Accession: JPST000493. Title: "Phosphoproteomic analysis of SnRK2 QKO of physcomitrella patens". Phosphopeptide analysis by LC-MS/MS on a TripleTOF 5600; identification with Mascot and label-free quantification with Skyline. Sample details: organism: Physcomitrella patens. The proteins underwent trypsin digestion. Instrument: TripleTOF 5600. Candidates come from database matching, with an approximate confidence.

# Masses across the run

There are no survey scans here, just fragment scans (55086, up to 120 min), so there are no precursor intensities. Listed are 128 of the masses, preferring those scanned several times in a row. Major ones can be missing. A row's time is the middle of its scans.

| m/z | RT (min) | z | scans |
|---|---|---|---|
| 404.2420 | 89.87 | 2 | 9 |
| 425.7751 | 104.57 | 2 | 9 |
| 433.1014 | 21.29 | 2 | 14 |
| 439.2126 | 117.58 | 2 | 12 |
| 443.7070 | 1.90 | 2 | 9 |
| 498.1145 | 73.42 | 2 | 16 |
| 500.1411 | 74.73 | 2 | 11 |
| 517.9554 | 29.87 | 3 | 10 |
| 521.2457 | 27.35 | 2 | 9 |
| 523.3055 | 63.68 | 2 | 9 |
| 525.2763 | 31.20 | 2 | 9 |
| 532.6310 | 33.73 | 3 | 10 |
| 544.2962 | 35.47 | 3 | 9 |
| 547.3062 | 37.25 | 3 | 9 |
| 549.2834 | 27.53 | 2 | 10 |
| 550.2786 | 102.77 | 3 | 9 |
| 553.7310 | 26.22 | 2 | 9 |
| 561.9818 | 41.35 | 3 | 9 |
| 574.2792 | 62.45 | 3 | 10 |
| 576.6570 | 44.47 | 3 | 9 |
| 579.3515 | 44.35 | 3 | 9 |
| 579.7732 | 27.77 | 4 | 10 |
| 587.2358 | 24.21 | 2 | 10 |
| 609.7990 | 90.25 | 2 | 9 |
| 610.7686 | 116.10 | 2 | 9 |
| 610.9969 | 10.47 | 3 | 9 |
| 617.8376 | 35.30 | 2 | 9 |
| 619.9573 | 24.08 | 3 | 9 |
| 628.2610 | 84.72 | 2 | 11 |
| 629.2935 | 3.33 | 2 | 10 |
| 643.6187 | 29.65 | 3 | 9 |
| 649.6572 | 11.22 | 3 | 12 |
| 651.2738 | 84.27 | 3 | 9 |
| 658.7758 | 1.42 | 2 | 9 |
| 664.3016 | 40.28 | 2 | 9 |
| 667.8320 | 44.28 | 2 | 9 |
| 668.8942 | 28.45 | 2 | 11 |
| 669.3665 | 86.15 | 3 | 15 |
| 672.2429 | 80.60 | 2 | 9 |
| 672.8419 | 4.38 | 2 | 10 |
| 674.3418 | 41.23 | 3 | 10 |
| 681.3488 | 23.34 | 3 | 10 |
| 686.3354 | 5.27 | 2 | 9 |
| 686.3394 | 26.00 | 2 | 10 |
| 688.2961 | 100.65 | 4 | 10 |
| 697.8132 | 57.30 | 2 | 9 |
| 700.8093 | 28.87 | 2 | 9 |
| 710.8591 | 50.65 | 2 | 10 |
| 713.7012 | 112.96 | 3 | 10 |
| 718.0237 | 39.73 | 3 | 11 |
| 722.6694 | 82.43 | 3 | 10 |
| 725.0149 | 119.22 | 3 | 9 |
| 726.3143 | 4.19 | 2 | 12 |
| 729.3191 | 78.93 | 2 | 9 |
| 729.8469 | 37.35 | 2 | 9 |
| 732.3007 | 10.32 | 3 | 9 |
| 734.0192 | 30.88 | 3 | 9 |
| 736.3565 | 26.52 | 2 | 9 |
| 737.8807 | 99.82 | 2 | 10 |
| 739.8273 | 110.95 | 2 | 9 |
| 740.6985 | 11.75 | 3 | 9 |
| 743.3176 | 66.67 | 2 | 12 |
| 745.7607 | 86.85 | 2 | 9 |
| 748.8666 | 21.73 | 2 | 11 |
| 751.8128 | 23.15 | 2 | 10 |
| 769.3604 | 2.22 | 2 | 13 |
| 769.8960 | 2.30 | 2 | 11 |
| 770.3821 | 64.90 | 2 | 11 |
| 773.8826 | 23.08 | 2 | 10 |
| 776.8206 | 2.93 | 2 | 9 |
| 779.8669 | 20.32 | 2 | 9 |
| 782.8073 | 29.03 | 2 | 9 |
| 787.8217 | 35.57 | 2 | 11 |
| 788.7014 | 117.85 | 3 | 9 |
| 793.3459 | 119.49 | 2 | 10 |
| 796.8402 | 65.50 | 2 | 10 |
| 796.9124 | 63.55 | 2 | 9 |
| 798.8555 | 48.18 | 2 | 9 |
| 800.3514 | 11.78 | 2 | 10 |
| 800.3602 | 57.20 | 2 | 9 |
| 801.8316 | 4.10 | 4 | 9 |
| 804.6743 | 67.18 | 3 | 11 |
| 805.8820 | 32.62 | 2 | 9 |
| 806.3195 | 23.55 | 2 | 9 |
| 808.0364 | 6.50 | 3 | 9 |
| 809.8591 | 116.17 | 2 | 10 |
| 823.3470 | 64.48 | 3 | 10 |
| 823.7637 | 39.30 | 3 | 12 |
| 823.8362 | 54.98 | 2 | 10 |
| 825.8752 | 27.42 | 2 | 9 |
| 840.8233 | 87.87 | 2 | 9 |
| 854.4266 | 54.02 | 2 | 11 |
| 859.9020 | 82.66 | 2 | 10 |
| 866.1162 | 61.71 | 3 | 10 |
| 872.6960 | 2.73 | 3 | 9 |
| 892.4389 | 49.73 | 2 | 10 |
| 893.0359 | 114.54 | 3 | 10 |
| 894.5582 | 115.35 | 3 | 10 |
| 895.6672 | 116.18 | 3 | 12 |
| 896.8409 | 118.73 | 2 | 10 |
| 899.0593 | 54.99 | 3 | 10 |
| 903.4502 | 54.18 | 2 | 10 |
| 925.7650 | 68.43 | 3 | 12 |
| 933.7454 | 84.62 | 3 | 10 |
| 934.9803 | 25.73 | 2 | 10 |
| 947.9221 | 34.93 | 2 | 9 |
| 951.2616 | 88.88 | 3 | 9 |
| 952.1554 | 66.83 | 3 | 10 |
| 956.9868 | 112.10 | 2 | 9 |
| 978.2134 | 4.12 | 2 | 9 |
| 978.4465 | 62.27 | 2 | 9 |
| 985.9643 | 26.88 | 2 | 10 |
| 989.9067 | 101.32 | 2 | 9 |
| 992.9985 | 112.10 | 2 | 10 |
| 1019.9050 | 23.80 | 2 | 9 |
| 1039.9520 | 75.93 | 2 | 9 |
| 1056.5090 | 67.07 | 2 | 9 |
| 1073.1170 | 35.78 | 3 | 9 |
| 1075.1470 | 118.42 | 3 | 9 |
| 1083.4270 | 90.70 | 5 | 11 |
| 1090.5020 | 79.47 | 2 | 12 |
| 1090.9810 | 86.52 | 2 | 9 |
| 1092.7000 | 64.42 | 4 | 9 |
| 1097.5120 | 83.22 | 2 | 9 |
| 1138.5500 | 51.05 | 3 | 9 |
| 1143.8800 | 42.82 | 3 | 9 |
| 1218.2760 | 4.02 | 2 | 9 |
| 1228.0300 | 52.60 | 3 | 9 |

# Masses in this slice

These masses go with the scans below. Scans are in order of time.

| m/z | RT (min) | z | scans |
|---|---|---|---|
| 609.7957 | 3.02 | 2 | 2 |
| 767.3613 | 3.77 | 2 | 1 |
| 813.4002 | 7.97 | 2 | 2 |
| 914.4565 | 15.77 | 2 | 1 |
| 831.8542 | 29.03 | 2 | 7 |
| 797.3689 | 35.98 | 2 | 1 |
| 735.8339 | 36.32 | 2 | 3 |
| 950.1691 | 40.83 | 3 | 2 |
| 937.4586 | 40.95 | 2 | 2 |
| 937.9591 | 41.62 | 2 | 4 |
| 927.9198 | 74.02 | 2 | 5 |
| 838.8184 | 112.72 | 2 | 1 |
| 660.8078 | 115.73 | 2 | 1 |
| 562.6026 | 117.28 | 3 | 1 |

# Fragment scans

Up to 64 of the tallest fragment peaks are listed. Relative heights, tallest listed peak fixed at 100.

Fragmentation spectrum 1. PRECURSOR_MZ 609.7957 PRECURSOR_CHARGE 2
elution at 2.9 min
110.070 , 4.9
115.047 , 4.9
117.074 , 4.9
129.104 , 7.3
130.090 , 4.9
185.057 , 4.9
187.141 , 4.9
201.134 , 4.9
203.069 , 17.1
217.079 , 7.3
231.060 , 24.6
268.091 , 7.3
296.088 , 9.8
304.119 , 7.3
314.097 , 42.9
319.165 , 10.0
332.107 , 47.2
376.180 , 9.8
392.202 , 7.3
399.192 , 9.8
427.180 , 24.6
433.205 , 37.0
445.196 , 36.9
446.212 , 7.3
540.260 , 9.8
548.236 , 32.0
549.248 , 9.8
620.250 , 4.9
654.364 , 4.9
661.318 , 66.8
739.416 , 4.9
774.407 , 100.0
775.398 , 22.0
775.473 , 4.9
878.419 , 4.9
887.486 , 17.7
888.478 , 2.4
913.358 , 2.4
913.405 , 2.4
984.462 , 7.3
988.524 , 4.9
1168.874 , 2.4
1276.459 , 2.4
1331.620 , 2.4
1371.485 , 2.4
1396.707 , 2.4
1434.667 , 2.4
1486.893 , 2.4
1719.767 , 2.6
Proposed sequence: DDTIILDGGGDK - 99%
Assignments: 319.165: y3, 376.180: y4, 433.205: y5, 548.236: y6, 661.318: y7, 774.407: y8, 887.486: y9, 988.524: y10, 231.060: b2, 332.107: b3, 445.196: b4, 129.104: y1-H2O, 314.097: b3-H2O, 427.180: b4-H2O, 540.260: b5-H2O, 203.069: a2, 304.119: a3

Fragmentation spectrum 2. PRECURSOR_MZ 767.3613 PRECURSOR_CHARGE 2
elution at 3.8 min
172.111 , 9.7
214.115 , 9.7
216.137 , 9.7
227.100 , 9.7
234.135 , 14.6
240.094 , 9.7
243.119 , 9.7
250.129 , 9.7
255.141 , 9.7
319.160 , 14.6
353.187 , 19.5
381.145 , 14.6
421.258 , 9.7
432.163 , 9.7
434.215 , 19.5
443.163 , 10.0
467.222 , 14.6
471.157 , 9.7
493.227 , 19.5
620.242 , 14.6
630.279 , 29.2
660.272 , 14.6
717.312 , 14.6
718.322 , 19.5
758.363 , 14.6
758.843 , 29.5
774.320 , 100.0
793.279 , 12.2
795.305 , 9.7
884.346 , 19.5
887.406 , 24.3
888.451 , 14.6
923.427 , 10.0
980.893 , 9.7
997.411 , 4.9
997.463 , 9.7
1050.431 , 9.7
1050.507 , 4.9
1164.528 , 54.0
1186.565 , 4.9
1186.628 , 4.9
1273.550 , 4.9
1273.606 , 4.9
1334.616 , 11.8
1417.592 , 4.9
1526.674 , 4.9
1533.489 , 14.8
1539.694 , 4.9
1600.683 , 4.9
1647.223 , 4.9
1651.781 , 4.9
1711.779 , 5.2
Proposed sequence: QAGINYIGGPEDGDK - 50%; alternatively QAGINYLGGPEDGDK - 50%
Assignments, assuming the first: 319.160: y3, 660.272: y6, 717.312: y7, 774.320: y8, 887.406: y9, 1164.528: y11, 1334.616: y13, 240.094: b3-NH3, 353.187: b4-NH3, 467.222: b5-NH3, 630.279: b6-NH3, 172.111: a2, 758.363: prec-H2O++, 758.843: prec-NH3++, 227.100: internal PE

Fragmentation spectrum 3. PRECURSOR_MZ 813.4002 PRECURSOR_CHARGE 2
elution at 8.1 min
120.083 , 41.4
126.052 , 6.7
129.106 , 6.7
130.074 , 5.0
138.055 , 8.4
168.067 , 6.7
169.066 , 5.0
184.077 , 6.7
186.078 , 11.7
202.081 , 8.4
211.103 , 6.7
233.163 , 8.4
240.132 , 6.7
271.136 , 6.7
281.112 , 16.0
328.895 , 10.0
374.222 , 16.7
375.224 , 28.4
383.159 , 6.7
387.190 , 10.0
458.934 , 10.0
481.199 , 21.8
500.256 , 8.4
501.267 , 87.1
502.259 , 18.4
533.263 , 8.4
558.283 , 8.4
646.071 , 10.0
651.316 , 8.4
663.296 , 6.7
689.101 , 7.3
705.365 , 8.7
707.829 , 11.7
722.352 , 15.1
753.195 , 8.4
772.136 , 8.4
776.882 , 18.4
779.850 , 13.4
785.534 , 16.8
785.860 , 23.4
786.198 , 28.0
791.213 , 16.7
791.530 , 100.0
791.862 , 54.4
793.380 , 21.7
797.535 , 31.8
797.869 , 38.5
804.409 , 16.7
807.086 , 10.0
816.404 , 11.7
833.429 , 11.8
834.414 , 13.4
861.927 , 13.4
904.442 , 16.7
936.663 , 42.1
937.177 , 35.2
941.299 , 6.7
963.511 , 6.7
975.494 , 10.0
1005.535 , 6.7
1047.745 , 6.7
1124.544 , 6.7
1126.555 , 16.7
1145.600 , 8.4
Proposed sequence: ANNTVYGLAAGIFSNN - 40%
Assignments: 481.199: y4, 651.316: y6, 722.352: y7, 793.380: y8, 1126.555: y11, 500.256: b5, 833.429: b8, 904.442: b9, 975.494: b10, 1145.600: b12, 816.404: b8-NH3, 804.409: prec-H2O++, 120.083: F immonium

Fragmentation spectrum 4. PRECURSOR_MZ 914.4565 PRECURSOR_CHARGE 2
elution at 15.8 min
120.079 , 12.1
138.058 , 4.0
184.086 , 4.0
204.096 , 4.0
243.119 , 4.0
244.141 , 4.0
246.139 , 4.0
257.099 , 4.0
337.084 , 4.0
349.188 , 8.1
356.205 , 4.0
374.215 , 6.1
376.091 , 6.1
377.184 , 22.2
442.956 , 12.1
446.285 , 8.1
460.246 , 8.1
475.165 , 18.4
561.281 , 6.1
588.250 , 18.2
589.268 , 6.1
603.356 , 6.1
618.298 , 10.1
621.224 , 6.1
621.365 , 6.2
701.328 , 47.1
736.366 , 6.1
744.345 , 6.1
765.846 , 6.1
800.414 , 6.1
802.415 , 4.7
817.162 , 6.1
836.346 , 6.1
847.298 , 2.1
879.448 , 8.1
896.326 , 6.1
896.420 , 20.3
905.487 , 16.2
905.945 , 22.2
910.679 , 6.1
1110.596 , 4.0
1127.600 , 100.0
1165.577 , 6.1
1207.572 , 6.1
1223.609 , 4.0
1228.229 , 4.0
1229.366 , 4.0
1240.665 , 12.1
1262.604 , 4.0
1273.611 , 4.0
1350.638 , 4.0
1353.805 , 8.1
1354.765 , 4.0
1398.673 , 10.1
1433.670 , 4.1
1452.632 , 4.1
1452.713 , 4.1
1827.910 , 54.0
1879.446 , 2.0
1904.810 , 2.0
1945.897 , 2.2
Proposed sequence: [Gln->pyro-Glu]-QPS[Phospho]VLIPEVALGTPSEK - 99%
Assignments: 460.246: y4, 561.281: y5, 618.298: y6, 802.415: y8, 1127.600: y11, 1240.665: y12, 376.091: b3, 475.165: b4, 588.250: b5, 701.328: b6, 377.184: b4-H3PO4, 603.356: b6-H3PO4, 905.945: prec-NH3++, 1827.910: prec

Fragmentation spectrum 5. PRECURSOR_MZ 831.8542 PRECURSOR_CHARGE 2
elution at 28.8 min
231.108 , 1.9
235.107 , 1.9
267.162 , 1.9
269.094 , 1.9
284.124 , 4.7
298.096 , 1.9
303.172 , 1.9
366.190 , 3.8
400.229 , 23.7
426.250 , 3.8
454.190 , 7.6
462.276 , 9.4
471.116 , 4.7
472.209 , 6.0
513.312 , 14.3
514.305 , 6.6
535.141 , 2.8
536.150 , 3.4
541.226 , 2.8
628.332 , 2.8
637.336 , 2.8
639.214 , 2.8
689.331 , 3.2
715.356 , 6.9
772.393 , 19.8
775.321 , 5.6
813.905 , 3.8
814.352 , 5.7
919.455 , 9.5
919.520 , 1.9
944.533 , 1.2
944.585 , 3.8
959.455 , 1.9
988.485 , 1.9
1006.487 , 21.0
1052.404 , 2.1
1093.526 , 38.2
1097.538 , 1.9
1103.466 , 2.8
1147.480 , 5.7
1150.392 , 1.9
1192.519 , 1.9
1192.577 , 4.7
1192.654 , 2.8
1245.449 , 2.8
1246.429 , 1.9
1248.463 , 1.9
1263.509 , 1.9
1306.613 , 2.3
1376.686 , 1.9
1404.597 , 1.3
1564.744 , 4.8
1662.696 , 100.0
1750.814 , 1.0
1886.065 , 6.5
Proposed sequence: TS[Phospho]SDVSSFGSDLPQR - 45%; alternatively TSS[Phospho]DVSSFGSDLPQR - 25%; alternatively T[Phospho]SSDVSSFGSDLPQR - 25%
Assignments, assuming the first: 303.172: y2, 400.229: y3, 513.312: y4, 628.332: y5, 772.393: y7, 919.455: y8, 1006.487: y9, 1093.526: y10, 1192.577: y11, 471.116: b4, 1150.392: b11, 988.485: y9-H2O, 689.331: y13-NH3++, 472.209: b5-H3PO4, 639.214: b6-H2O, 1052.404: b11-H3PO4, 1245.449: b12-H2O, 1662.696: prec, 235.107: internal SF

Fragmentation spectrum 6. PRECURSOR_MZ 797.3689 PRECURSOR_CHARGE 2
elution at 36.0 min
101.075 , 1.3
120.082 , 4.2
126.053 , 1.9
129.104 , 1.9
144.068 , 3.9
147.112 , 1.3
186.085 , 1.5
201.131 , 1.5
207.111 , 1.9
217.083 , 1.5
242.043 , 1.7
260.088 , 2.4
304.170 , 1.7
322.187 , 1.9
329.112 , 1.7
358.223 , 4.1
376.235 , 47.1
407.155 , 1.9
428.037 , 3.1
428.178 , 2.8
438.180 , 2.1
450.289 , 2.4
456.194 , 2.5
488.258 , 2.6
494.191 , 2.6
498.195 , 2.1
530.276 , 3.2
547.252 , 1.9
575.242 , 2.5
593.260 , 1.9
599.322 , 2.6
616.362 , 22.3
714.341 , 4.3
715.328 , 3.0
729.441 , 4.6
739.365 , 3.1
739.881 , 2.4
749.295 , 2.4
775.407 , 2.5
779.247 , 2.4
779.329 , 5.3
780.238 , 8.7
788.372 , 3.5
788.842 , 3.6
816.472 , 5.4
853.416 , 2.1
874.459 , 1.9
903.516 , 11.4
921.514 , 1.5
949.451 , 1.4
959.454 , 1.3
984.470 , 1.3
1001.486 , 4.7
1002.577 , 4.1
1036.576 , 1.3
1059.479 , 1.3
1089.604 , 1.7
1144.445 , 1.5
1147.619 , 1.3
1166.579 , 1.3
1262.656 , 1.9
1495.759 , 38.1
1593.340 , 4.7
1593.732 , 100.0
Proposed sequence: FSDGSVSSLPS[Phospho]FRK - 99%
Assignments: 147.112: y1, 450.289: y3, 714.341: y5, 1001.486: y8, 407.155: b4, 494.191: b5, 593.260: b6, 1144.445: b11, 129.104: y1-H2O, 616.362: y5-H3PO4, 729.441: y6-H3PO4, 816.472: y7-H3PO4, 903.516: y8-H3PO4, 984.470: y8-NH3, 1002.577: y9-H3PO4, 1089.604: y10-H3PO4, 715.328: y13-NH3++, 575.242: b6-H2O, 959.454: b10-H2O, 207.111: a2, 788.372: prec-H2O++, 788.842: prec-NH3++, 1593.732: prec, 260.088: internal SDG, 120.082: F immonium

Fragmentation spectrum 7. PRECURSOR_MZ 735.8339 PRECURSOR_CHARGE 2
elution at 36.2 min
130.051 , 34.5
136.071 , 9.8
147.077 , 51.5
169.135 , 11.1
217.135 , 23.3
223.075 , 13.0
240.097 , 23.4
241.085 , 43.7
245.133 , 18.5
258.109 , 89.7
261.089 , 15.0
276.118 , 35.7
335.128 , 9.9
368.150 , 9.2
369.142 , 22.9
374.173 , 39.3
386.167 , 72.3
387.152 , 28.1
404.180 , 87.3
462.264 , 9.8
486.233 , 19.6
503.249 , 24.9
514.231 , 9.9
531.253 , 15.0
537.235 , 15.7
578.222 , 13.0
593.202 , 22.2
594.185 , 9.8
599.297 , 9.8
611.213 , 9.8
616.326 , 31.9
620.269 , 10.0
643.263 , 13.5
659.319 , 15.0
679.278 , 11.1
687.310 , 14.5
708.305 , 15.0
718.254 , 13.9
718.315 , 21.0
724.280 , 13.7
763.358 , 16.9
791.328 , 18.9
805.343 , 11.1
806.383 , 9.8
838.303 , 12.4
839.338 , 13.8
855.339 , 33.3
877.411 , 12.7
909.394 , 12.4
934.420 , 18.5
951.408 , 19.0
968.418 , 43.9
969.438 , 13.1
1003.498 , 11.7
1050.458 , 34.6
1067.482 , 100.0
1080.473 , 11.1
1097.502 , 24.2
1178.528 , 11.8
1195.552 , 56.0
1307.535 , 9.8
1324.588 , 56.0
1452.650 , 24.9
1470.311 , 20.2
Proposed sequence: LMEYGNM[Oxidation]LVQEQ - 99%
Assignments: 147.077: y1, 276.118: y2, 404.180: y3, 503.249: y4, 616.326: y5, 763.358: y6, 877.411: y7, 934.420: y8, 1097.502: y9, 245.133: b2, 374.173: b3, 537.235: b4, 708.305: b6, 855.339: b7, 968.418: b8, 1067.482: b9, 1195.552: b10, 1324.588: b11, 130.051: y1-NH3, 258.109: y2-H2O, 386.167: y3-H2O, 387.152: y3-NH3, 599.297: y5-NH3, 1080.473: y9-NH3, 838.303: b7-NH3, 951.408: b8-NH3, 1003.498: b9-CH4SO, 1050.458: b9-NH3, 1178.528: b10-NH3, 217.135: a2, 261.089: internal ME

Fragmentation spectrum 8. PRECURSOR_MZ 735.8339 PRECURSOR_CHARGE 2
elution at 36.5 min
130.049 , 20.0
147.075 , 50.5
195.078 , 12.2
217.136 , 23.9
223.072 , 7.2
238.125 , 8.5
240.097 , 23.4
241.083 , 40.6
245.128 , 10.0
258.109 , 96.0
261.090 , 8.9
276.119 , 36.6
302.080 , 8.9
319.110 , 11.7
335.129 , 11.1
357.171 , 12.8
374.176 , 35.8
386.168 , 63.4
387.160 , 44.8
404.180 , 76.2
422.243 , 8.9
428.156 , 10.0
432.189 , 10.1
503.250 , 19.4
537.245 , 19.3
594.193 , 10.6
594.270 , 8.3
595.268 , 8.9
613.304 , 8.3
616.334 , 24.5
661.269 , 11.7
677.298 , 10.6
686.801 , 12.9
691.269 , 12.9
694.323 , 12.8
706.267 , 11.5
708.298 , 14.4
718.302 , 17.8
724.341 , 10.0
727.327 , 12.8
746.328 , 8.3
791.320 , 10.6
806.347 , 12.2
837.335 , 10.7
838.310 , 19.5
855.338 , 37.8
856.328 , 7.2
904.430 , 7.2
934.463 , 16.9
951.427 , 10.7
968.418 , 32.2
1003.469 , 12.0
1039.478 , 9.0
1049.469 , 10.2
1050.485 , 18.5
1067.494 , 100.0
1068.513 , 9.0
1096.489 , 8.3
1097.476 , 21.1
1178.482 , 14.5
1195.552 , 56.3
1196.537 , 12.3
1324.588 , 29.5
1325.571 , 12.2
Same precursor as scan 7 and at about the same time. Recurring here: that scan's b9, b10, b11, y1, y2, y3, y4 and y5.
Proposed sequence: LMEYGNM[Oxidation]LVQEQ - 99%
Assignments: 147.075: y1, 276.119: y2, 404.180: y3, 503.250: y4, 616.334: y5, 1097.476: y9, 245.128: b2, 374.176: b3, 537.245: b4, 594.270: b5, 708.298: b6, 855.338: b7, 968.418: b8, 1067.494: b9, 1195.552: b10, 1324.588: b11, 130.049: y1-NH3, 258.109: y2-H2O, 386.168: y3-H2O, 746.328: y6-NH3, 691.269: b6-NH3, 837.335: b7-H2O, 838.310: b7-NH3, 904.430: b8-CH4SO, 1049.469: b9-H2O, 217.136: a2, 727.327: prec-NH3++, 261.090: internal ME, 432.189: internal GNM[Oxidation]L

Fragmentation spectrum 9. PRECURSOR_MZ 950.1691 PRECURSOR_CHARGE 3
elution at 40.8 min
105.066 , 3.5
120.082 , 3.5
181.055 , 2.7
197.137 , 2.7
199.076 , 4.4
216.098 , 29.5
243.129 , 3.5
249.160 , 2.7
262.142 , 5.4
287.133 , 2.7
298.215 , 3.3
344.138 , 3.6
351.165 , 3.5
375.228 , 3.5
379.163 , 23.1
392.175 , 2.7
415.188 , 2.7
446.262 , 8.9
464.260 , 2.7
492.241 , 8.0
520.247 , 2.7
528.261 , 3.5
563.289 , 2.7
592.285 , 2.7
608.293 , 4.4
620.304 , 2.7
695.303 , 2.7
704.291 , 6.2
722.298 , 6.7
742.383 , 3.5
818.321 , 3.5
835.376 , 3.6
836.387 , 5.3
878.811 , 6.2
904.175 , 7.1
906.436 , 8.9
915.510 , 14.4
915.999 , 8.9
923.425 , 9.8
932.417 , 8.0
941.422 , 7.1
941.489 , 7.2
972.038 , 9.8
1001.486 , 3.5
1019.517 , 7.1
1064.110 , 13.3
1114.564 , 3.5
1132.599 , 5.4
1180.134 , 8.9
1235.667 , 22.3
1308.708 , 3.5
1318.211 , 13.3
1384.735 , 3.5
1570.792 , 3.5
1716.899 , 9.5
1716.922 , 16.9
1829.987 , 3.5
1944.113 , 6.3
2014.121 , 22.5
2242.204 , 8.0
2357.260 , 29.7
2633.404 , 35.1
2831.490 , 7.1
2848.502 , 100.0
Proposed sequence: SQYLDDIAILTNATVIRDETGLALDK - 90%
Assignments: 262.142: y2, 375.228: y3, 446.262: y4, 1716.922: y16, 1829.987: y17, 915.510: y17++, 972.038: y18++, 2014.121: y19, 1064.110: y20++, 2242.204: y21, 2357.260: y22, 1235.667: y23++, 2633.404: y24, 216.098: b2, 379.163: b3, 492.241: b4, 722.298: b6, 835.376: b7, 906.436: b8, 1019.517: b9, 1132.599: b10, 1308.708: y24-NH3++, 704.291: b6-H2O, 1001.486: b9-H2O, 1114.564: b10-H2O, 351.165: a3, 2848.502: prec, 287.133: internal TNA, 298.215: internal IAI

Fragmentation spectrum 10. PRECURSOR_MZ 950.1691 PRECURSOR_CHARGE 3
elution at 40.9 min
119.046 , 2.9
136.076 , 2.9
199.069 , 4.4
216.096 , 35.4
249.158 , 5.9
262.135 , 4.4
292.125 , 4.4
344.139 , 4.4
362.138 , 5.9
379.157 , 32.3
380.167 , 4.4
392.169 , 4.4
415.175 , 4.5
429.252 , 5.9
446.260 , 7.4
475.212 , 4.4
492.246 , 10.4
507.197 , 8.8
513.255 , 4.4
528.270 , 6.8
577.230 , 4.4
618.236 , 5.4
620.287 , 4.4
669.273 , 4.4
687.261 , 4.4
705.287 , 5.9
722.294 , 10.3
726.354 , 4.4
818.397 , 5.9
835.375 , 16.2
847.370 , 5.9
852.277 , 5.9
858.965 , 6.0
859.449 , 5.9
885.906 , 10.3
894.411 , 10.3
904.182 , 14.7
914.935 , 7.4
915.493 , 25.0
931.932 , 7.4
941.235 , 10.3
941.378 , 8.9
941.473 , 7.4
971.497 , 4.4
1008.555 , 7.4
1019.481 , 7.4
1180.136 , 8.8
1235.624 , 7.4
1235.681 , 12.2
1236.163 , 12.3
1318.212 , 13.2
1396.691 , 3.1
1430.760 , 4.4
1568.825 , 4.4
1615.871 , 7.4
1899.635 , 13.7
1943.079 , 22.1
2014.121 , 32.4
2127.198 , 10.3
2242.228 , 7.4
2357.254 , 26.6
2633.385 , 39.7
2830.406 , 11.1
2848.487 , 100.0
Same precursor as scan 9 and at about the same time. The peaks in common include scan 9's y2, y4, y17++, y19, y21, y22, y23++ and y24.
Proposed sequence: SQYLDDIAILTNATVIRDETGLALDK - 98%
Assignments: 262.135: y2, 446.260: y4, 1430.760: y13, 1615.871: y15, 858.965: y16++, 915.493: y17++, 1943.079: y18, 2014.121: y19, 2127.198: y20, 2242.228: y21, 2357.254: y22, 1235.681: y23++, 2633.385: y24, 216.096: b2, 379.157: b3, 492.246: b4, 722.294: b6, 835.375: b7, 199.069: b2-NH3, 362.138: b3-NH3, 475.212: b4-NH3, 2848.487: prec, 136.076: Y immonium

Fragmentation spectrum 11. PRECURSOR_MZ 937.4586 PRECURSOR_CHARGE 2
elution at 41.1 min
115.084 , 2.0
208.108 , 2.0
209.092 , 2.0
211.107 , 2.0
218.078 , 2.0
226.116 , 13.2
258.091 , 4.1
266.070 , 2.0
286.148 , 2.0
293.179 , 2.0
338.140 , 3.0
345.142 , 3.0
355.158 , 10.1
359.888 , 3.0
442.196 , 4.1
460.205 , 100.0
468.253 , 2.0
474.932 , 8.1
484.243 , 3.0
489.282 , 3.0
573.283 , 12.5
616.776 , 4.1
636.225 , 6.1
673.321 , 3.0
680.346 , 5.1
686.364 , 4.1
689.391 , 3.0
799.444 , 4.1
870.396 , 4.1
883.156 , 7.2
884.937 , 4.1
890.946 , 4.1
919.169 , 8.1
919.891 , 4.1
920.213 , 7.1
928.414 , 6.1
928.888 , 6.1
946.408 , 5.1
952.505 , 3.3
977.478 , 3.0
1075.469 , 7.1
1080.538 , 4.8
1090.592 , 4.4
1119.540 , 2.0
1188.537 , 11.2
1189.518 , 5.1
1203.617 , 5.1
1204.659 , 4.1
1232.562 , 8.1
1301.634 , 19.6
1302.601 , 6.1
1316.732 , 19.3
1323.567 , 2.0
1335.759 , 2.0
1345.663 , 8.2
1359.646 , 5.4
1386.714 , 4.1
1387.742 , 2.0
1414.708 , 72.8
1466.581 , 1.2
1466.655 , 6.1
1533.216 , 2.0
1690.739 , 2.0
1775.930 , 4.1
Proposed sequence: HLPS[Phospho]FGNLEILLPQES - 90%
Assignments: 460.205: y4, 573.283: y5, 686.364: y6, 799.444: y7, 946.408: b8, 1075.469: b9, 1188.537: b10, 1301.634: b11, 1414.708: b12, 884.937: b15++, 345.142: y3-H2O, 442.196: y4-H2O, 928.414: b8-H2O, 977.478: b9-H3PO4, 1316.732: b12-H3PO4, 1386.714: a12, 226.116: internal PQ, 355.158: internal PQE

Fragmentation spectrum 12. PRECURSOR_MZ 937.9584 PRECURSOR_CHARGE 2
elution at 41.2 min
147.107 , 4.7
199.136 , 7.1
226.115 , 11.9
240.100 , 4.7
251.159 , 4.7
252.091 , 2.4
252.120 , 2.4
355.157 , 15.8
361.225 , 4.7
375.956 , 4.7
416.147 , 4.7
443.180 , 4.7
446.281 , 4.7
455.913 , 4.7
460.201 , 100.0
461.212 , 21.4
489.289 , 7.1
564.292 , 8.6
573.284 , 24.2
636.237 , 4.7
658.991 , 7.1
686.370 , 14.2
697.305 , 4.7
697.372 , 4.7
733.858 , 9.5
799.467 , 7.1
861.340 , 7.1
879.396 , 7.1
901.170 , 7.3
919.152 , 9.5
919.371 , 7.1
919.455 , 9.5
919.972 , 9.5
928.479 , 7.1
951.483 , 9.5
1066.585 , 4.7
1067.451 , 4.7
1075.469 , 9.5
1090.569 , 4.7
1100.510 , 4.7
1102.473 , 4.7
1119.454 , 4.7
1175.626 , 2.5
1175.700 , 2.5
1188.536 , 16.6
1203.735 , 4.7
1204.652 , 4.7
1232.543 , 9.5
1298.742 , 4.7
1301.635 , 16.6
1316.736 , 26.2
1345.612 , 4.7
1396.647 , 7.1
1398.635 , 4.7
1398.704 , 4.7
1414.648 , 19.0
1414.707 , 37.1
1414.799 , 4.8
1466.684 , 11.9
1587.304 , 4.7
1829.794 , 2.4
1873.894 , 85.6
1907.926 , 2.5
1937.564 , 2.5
Proposed sequence: HLPS[Phospho]FGNLEILLPQES at M+1 - 90%
Assignments: 460.201: y4, 573.284: y5, 686.370: y6, 799.467: y7, 1075.469: b9, 1188.536: b10, 1301.635: b11, 1414.707: b12, 443.180: y4-NH3, 564.292: b5-H3PO4, 1090.569: b10-H3PO4, 1316.736: b12-H3PO4, 1873.894: prec

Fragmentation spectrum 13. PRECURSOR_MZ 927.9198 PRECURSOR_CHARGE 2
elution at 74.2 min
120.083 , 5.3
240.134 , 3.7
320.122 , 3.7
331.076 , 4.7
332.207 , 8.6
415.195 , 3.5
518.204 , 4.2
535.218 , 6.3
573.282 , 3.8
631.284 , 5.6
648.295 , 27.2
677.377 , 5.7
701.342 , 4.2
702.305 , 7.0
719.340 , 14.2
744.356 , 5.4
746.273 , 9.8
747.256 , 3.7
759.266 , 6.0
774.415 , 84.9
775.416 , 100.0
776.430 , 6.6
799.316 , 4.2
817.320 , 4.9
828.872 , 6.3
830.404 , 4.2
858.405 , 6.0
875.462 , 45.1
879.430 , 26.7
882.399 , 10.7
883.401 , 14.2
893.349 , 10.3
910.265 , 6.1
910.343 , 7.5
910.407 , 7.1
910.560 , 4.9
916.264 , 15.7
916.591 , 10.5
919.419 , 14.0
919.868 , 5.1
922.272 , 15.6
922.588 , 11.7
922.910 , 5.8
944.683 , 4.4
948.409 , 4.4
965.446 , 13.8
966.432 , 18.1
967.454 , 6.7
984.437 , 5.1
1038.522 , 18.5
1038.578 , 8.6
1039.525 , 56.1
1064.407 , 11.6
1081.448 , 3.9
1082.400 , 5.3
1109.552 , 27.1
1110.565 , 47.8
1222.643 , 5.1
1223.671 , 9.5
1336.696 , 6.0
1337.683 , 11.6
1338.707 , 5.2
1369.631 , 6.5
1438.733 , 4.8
Proposed sequence: S[Phospho]YSTNLAYTPPEYLR - 85%; alternatively SYS[Phospho]TNLAYTPPEYLR - 10%; alternatively SYST[Phospho]NLAYTPPEYLR - 5%
Assignments, assuming the first: 774.415: y6, 875.462: y7, 1038.522: y8, 1109.552: y9, 1222.643: y10, 1336.696: y11, 746.273: b6, 817.320: b7, 320.122: b3-H3PO4, 535.218: b5-H3PO4, 648.295: b6-H3PO4, 719.340: b7-H3PO4, 882.399: b8-H3PO4, 1064.407: b9-NH3

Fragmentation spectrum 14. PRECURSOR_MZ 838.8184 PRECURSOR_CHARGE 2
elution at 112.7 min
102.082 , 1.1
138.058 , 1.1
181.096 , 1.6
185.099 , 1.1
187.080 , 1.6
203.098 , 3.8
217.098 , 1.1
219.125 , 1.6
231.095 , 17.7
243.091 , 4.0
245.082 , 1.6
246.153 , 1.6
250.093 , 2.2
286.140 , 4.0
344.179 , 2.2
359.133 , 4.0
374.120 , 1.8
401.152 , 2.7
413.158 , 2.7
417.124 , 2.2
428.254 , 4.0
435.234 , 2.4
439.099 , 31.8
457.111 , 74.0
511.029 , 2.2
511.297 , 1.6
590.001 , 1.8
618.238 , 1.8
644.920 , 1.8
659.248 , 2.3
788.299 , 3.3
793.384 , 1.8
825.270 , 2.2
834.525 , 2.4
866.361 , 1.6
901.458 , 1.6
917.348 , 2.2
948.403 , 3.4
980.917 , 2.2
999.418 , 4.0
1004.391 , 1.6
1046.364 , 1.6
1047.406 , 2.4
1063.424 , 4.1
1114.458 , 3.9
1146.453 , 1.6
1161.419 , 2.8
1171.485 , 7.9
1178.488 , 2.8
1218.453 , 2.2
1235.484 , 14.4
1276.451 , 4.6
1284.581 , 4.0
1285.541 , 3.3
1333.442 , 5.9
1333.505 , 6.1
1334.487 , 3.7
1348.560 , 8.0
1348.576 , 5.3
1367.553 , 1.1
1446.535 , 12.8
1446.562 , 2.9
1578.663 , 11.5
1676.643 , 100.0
Proposed sequence: TEIGDDEEDM[Oxidation]LS[Phospho]AR - 99%
Assignments: 246.153: y2, 413.158: y3, 788.299: y6, 917.348: y7, 1161.419: y9, 1276.451: y10, 1333.442: y11, 1446.535: y12, 231.095: b2, 344.179: b3, 428.254: y4-H3PO4, 948.403: y8-H3PO4, 1063.424: y9-H3PO4, 1235.484: y11-H3PO4, 618.238: y11-H3PO4++, 1348.576: y12-H3PO4, 1333.505: b12-H3PO4, 286.140: internal IGD, 374.120: internal DEE, 417.124: internal GDDE

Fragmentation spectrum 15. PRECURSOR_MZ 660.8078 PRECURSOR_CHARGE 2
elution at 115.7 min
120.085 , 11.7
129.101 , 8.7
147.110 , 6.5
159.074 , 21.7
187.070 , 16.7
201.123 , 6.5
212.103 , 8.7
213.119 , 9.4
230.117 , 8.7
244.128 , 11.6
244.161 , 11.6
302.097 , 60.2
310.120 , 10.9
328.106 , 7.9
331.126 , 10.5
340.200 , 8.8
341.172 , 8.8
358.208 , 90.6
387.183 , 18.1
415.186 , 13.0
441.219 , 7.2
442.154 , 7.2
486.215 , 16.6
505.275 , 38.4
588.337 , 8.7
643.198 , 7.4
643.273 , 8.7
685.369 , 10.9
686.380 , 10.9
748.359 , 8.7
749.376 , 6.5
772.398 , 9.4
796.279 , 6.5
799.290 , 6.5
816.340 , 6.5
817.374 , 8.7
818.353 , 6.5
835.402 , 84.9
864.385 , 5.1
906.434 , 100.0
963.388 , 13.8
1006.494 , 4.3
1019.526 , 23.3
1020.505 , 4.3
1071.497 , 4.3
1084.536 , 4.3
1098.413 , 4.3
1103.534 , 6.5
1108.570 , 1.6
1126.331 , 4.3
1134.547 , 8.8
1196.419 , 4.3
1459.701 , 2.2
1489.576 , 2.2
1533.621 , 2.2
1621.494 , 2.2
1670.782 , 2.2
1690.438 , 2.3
Proposed sequence: DADLASNEFPNK - 99%
Assignments: 358.208: y3, 505.275: y4, 748.359: y6, 835.402: y7, 906.434: y8, 1019.526: y9, 1134.547: y10, 187.070: b2, 302.097: b3, 415.186: b4, 486.215: b5, 816.340: b8, 963.388: b9, 129.101: y1-H2O, 244.128: y2-NH3, 340.200: y3-H2O, 817.374: y7-H2O, 818.353: y7-NH3, 159.074: a2, 212.103: internal PN, 331.126: internal SNE

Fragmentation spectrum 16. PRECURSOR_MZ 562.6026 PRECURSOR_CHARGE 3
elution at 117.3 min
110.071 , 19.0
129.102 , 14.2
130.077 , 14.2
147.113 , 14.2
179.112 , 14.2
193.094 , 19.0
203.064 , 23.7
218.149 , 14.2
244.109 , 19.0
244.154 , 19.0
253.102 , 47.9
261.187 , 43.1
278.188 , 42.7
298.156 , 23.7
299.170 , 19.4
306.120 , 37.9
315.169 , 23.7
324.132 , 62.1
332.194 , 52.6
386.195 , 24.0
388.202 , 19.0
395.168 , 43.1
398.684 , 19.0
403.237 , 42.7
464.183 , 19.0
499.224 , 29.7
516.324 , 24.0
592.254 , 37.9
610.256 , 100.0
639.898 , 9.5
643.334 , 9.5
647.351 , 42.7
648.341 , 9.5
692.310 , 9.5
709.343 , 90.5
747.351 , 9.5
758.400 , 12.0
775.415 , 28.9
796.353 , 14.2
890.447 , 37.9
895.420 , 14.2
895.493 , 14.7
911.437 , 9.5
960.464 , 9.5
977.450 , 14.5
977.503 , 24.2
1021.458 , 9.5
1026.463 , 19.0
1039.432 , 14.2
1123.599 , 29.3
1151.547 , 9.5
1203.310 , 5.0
Proposed sequence: DHAASQVSDQMLANAK - 99%
Assignments: 147.113: y1, 218.149: y2, 332.194: y3, 403.237: y4, 516.324: y5, 647.351: y6, 775.415: y7, 890.447: y8, 324.132: b3, 395.168: b4, 610.256: b6, 796.353: b8, 398.684: b8++, 1039.432: b10, 129.102: y1-H2O, 315.169: y3-NH3, 758.400: y7-NH3, 960.464: y9-NH3, 306.120: b3-H2O, 464.183: b5-H2O, 592.254: b6-H2O, 692.310: b7-NH3, 299.170: internal LAN, 110.071: H immonium

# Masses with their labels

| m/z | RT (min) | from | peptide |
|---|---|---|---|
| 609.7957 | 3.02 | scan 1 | DDTIILDGGGDK |
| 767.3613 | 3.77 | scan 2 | QAGINYIGGPEDGDK (I or L uncertain) |
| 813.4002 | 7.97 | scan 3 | ANNTVYGLAAGIFSNN (only a guess) |
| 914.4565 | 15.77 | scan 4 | [Gln->pyro-Glu]-QPS[Phospho]VLIPEVALGTPSEK |
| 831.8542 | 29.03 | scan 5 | TS[Phospho]SDVSSFGSDLPQR (site uncertain) |
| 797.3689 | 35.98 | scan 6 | FSDGSVSSLPS[Phospho]FRK |
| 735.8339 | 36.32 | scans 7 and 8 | LMEYGNM[Oxidation]LVQEQ |
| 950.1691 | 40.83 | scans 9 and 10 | SQYLDDIAILTNATVIRDETGLALDK |
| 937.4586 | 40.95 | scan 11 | HLPS[Phospho]FGNLEILLPQES |
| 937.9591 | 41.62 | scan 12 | HLPS[Phospho]FGNLEILLPQES at M+1 |
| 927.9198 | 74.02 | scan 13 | S[Phospho]YSTNLAYTPPEYLR (site uncertain) |
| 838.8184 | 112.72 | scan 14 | TEIGDDEEDM[Oxidation]LS[Phospho]AR |
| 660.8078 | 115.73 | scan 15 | DADLASNEFPNK |
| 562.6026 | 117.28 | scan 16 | DHAASQVSDQMLANAK |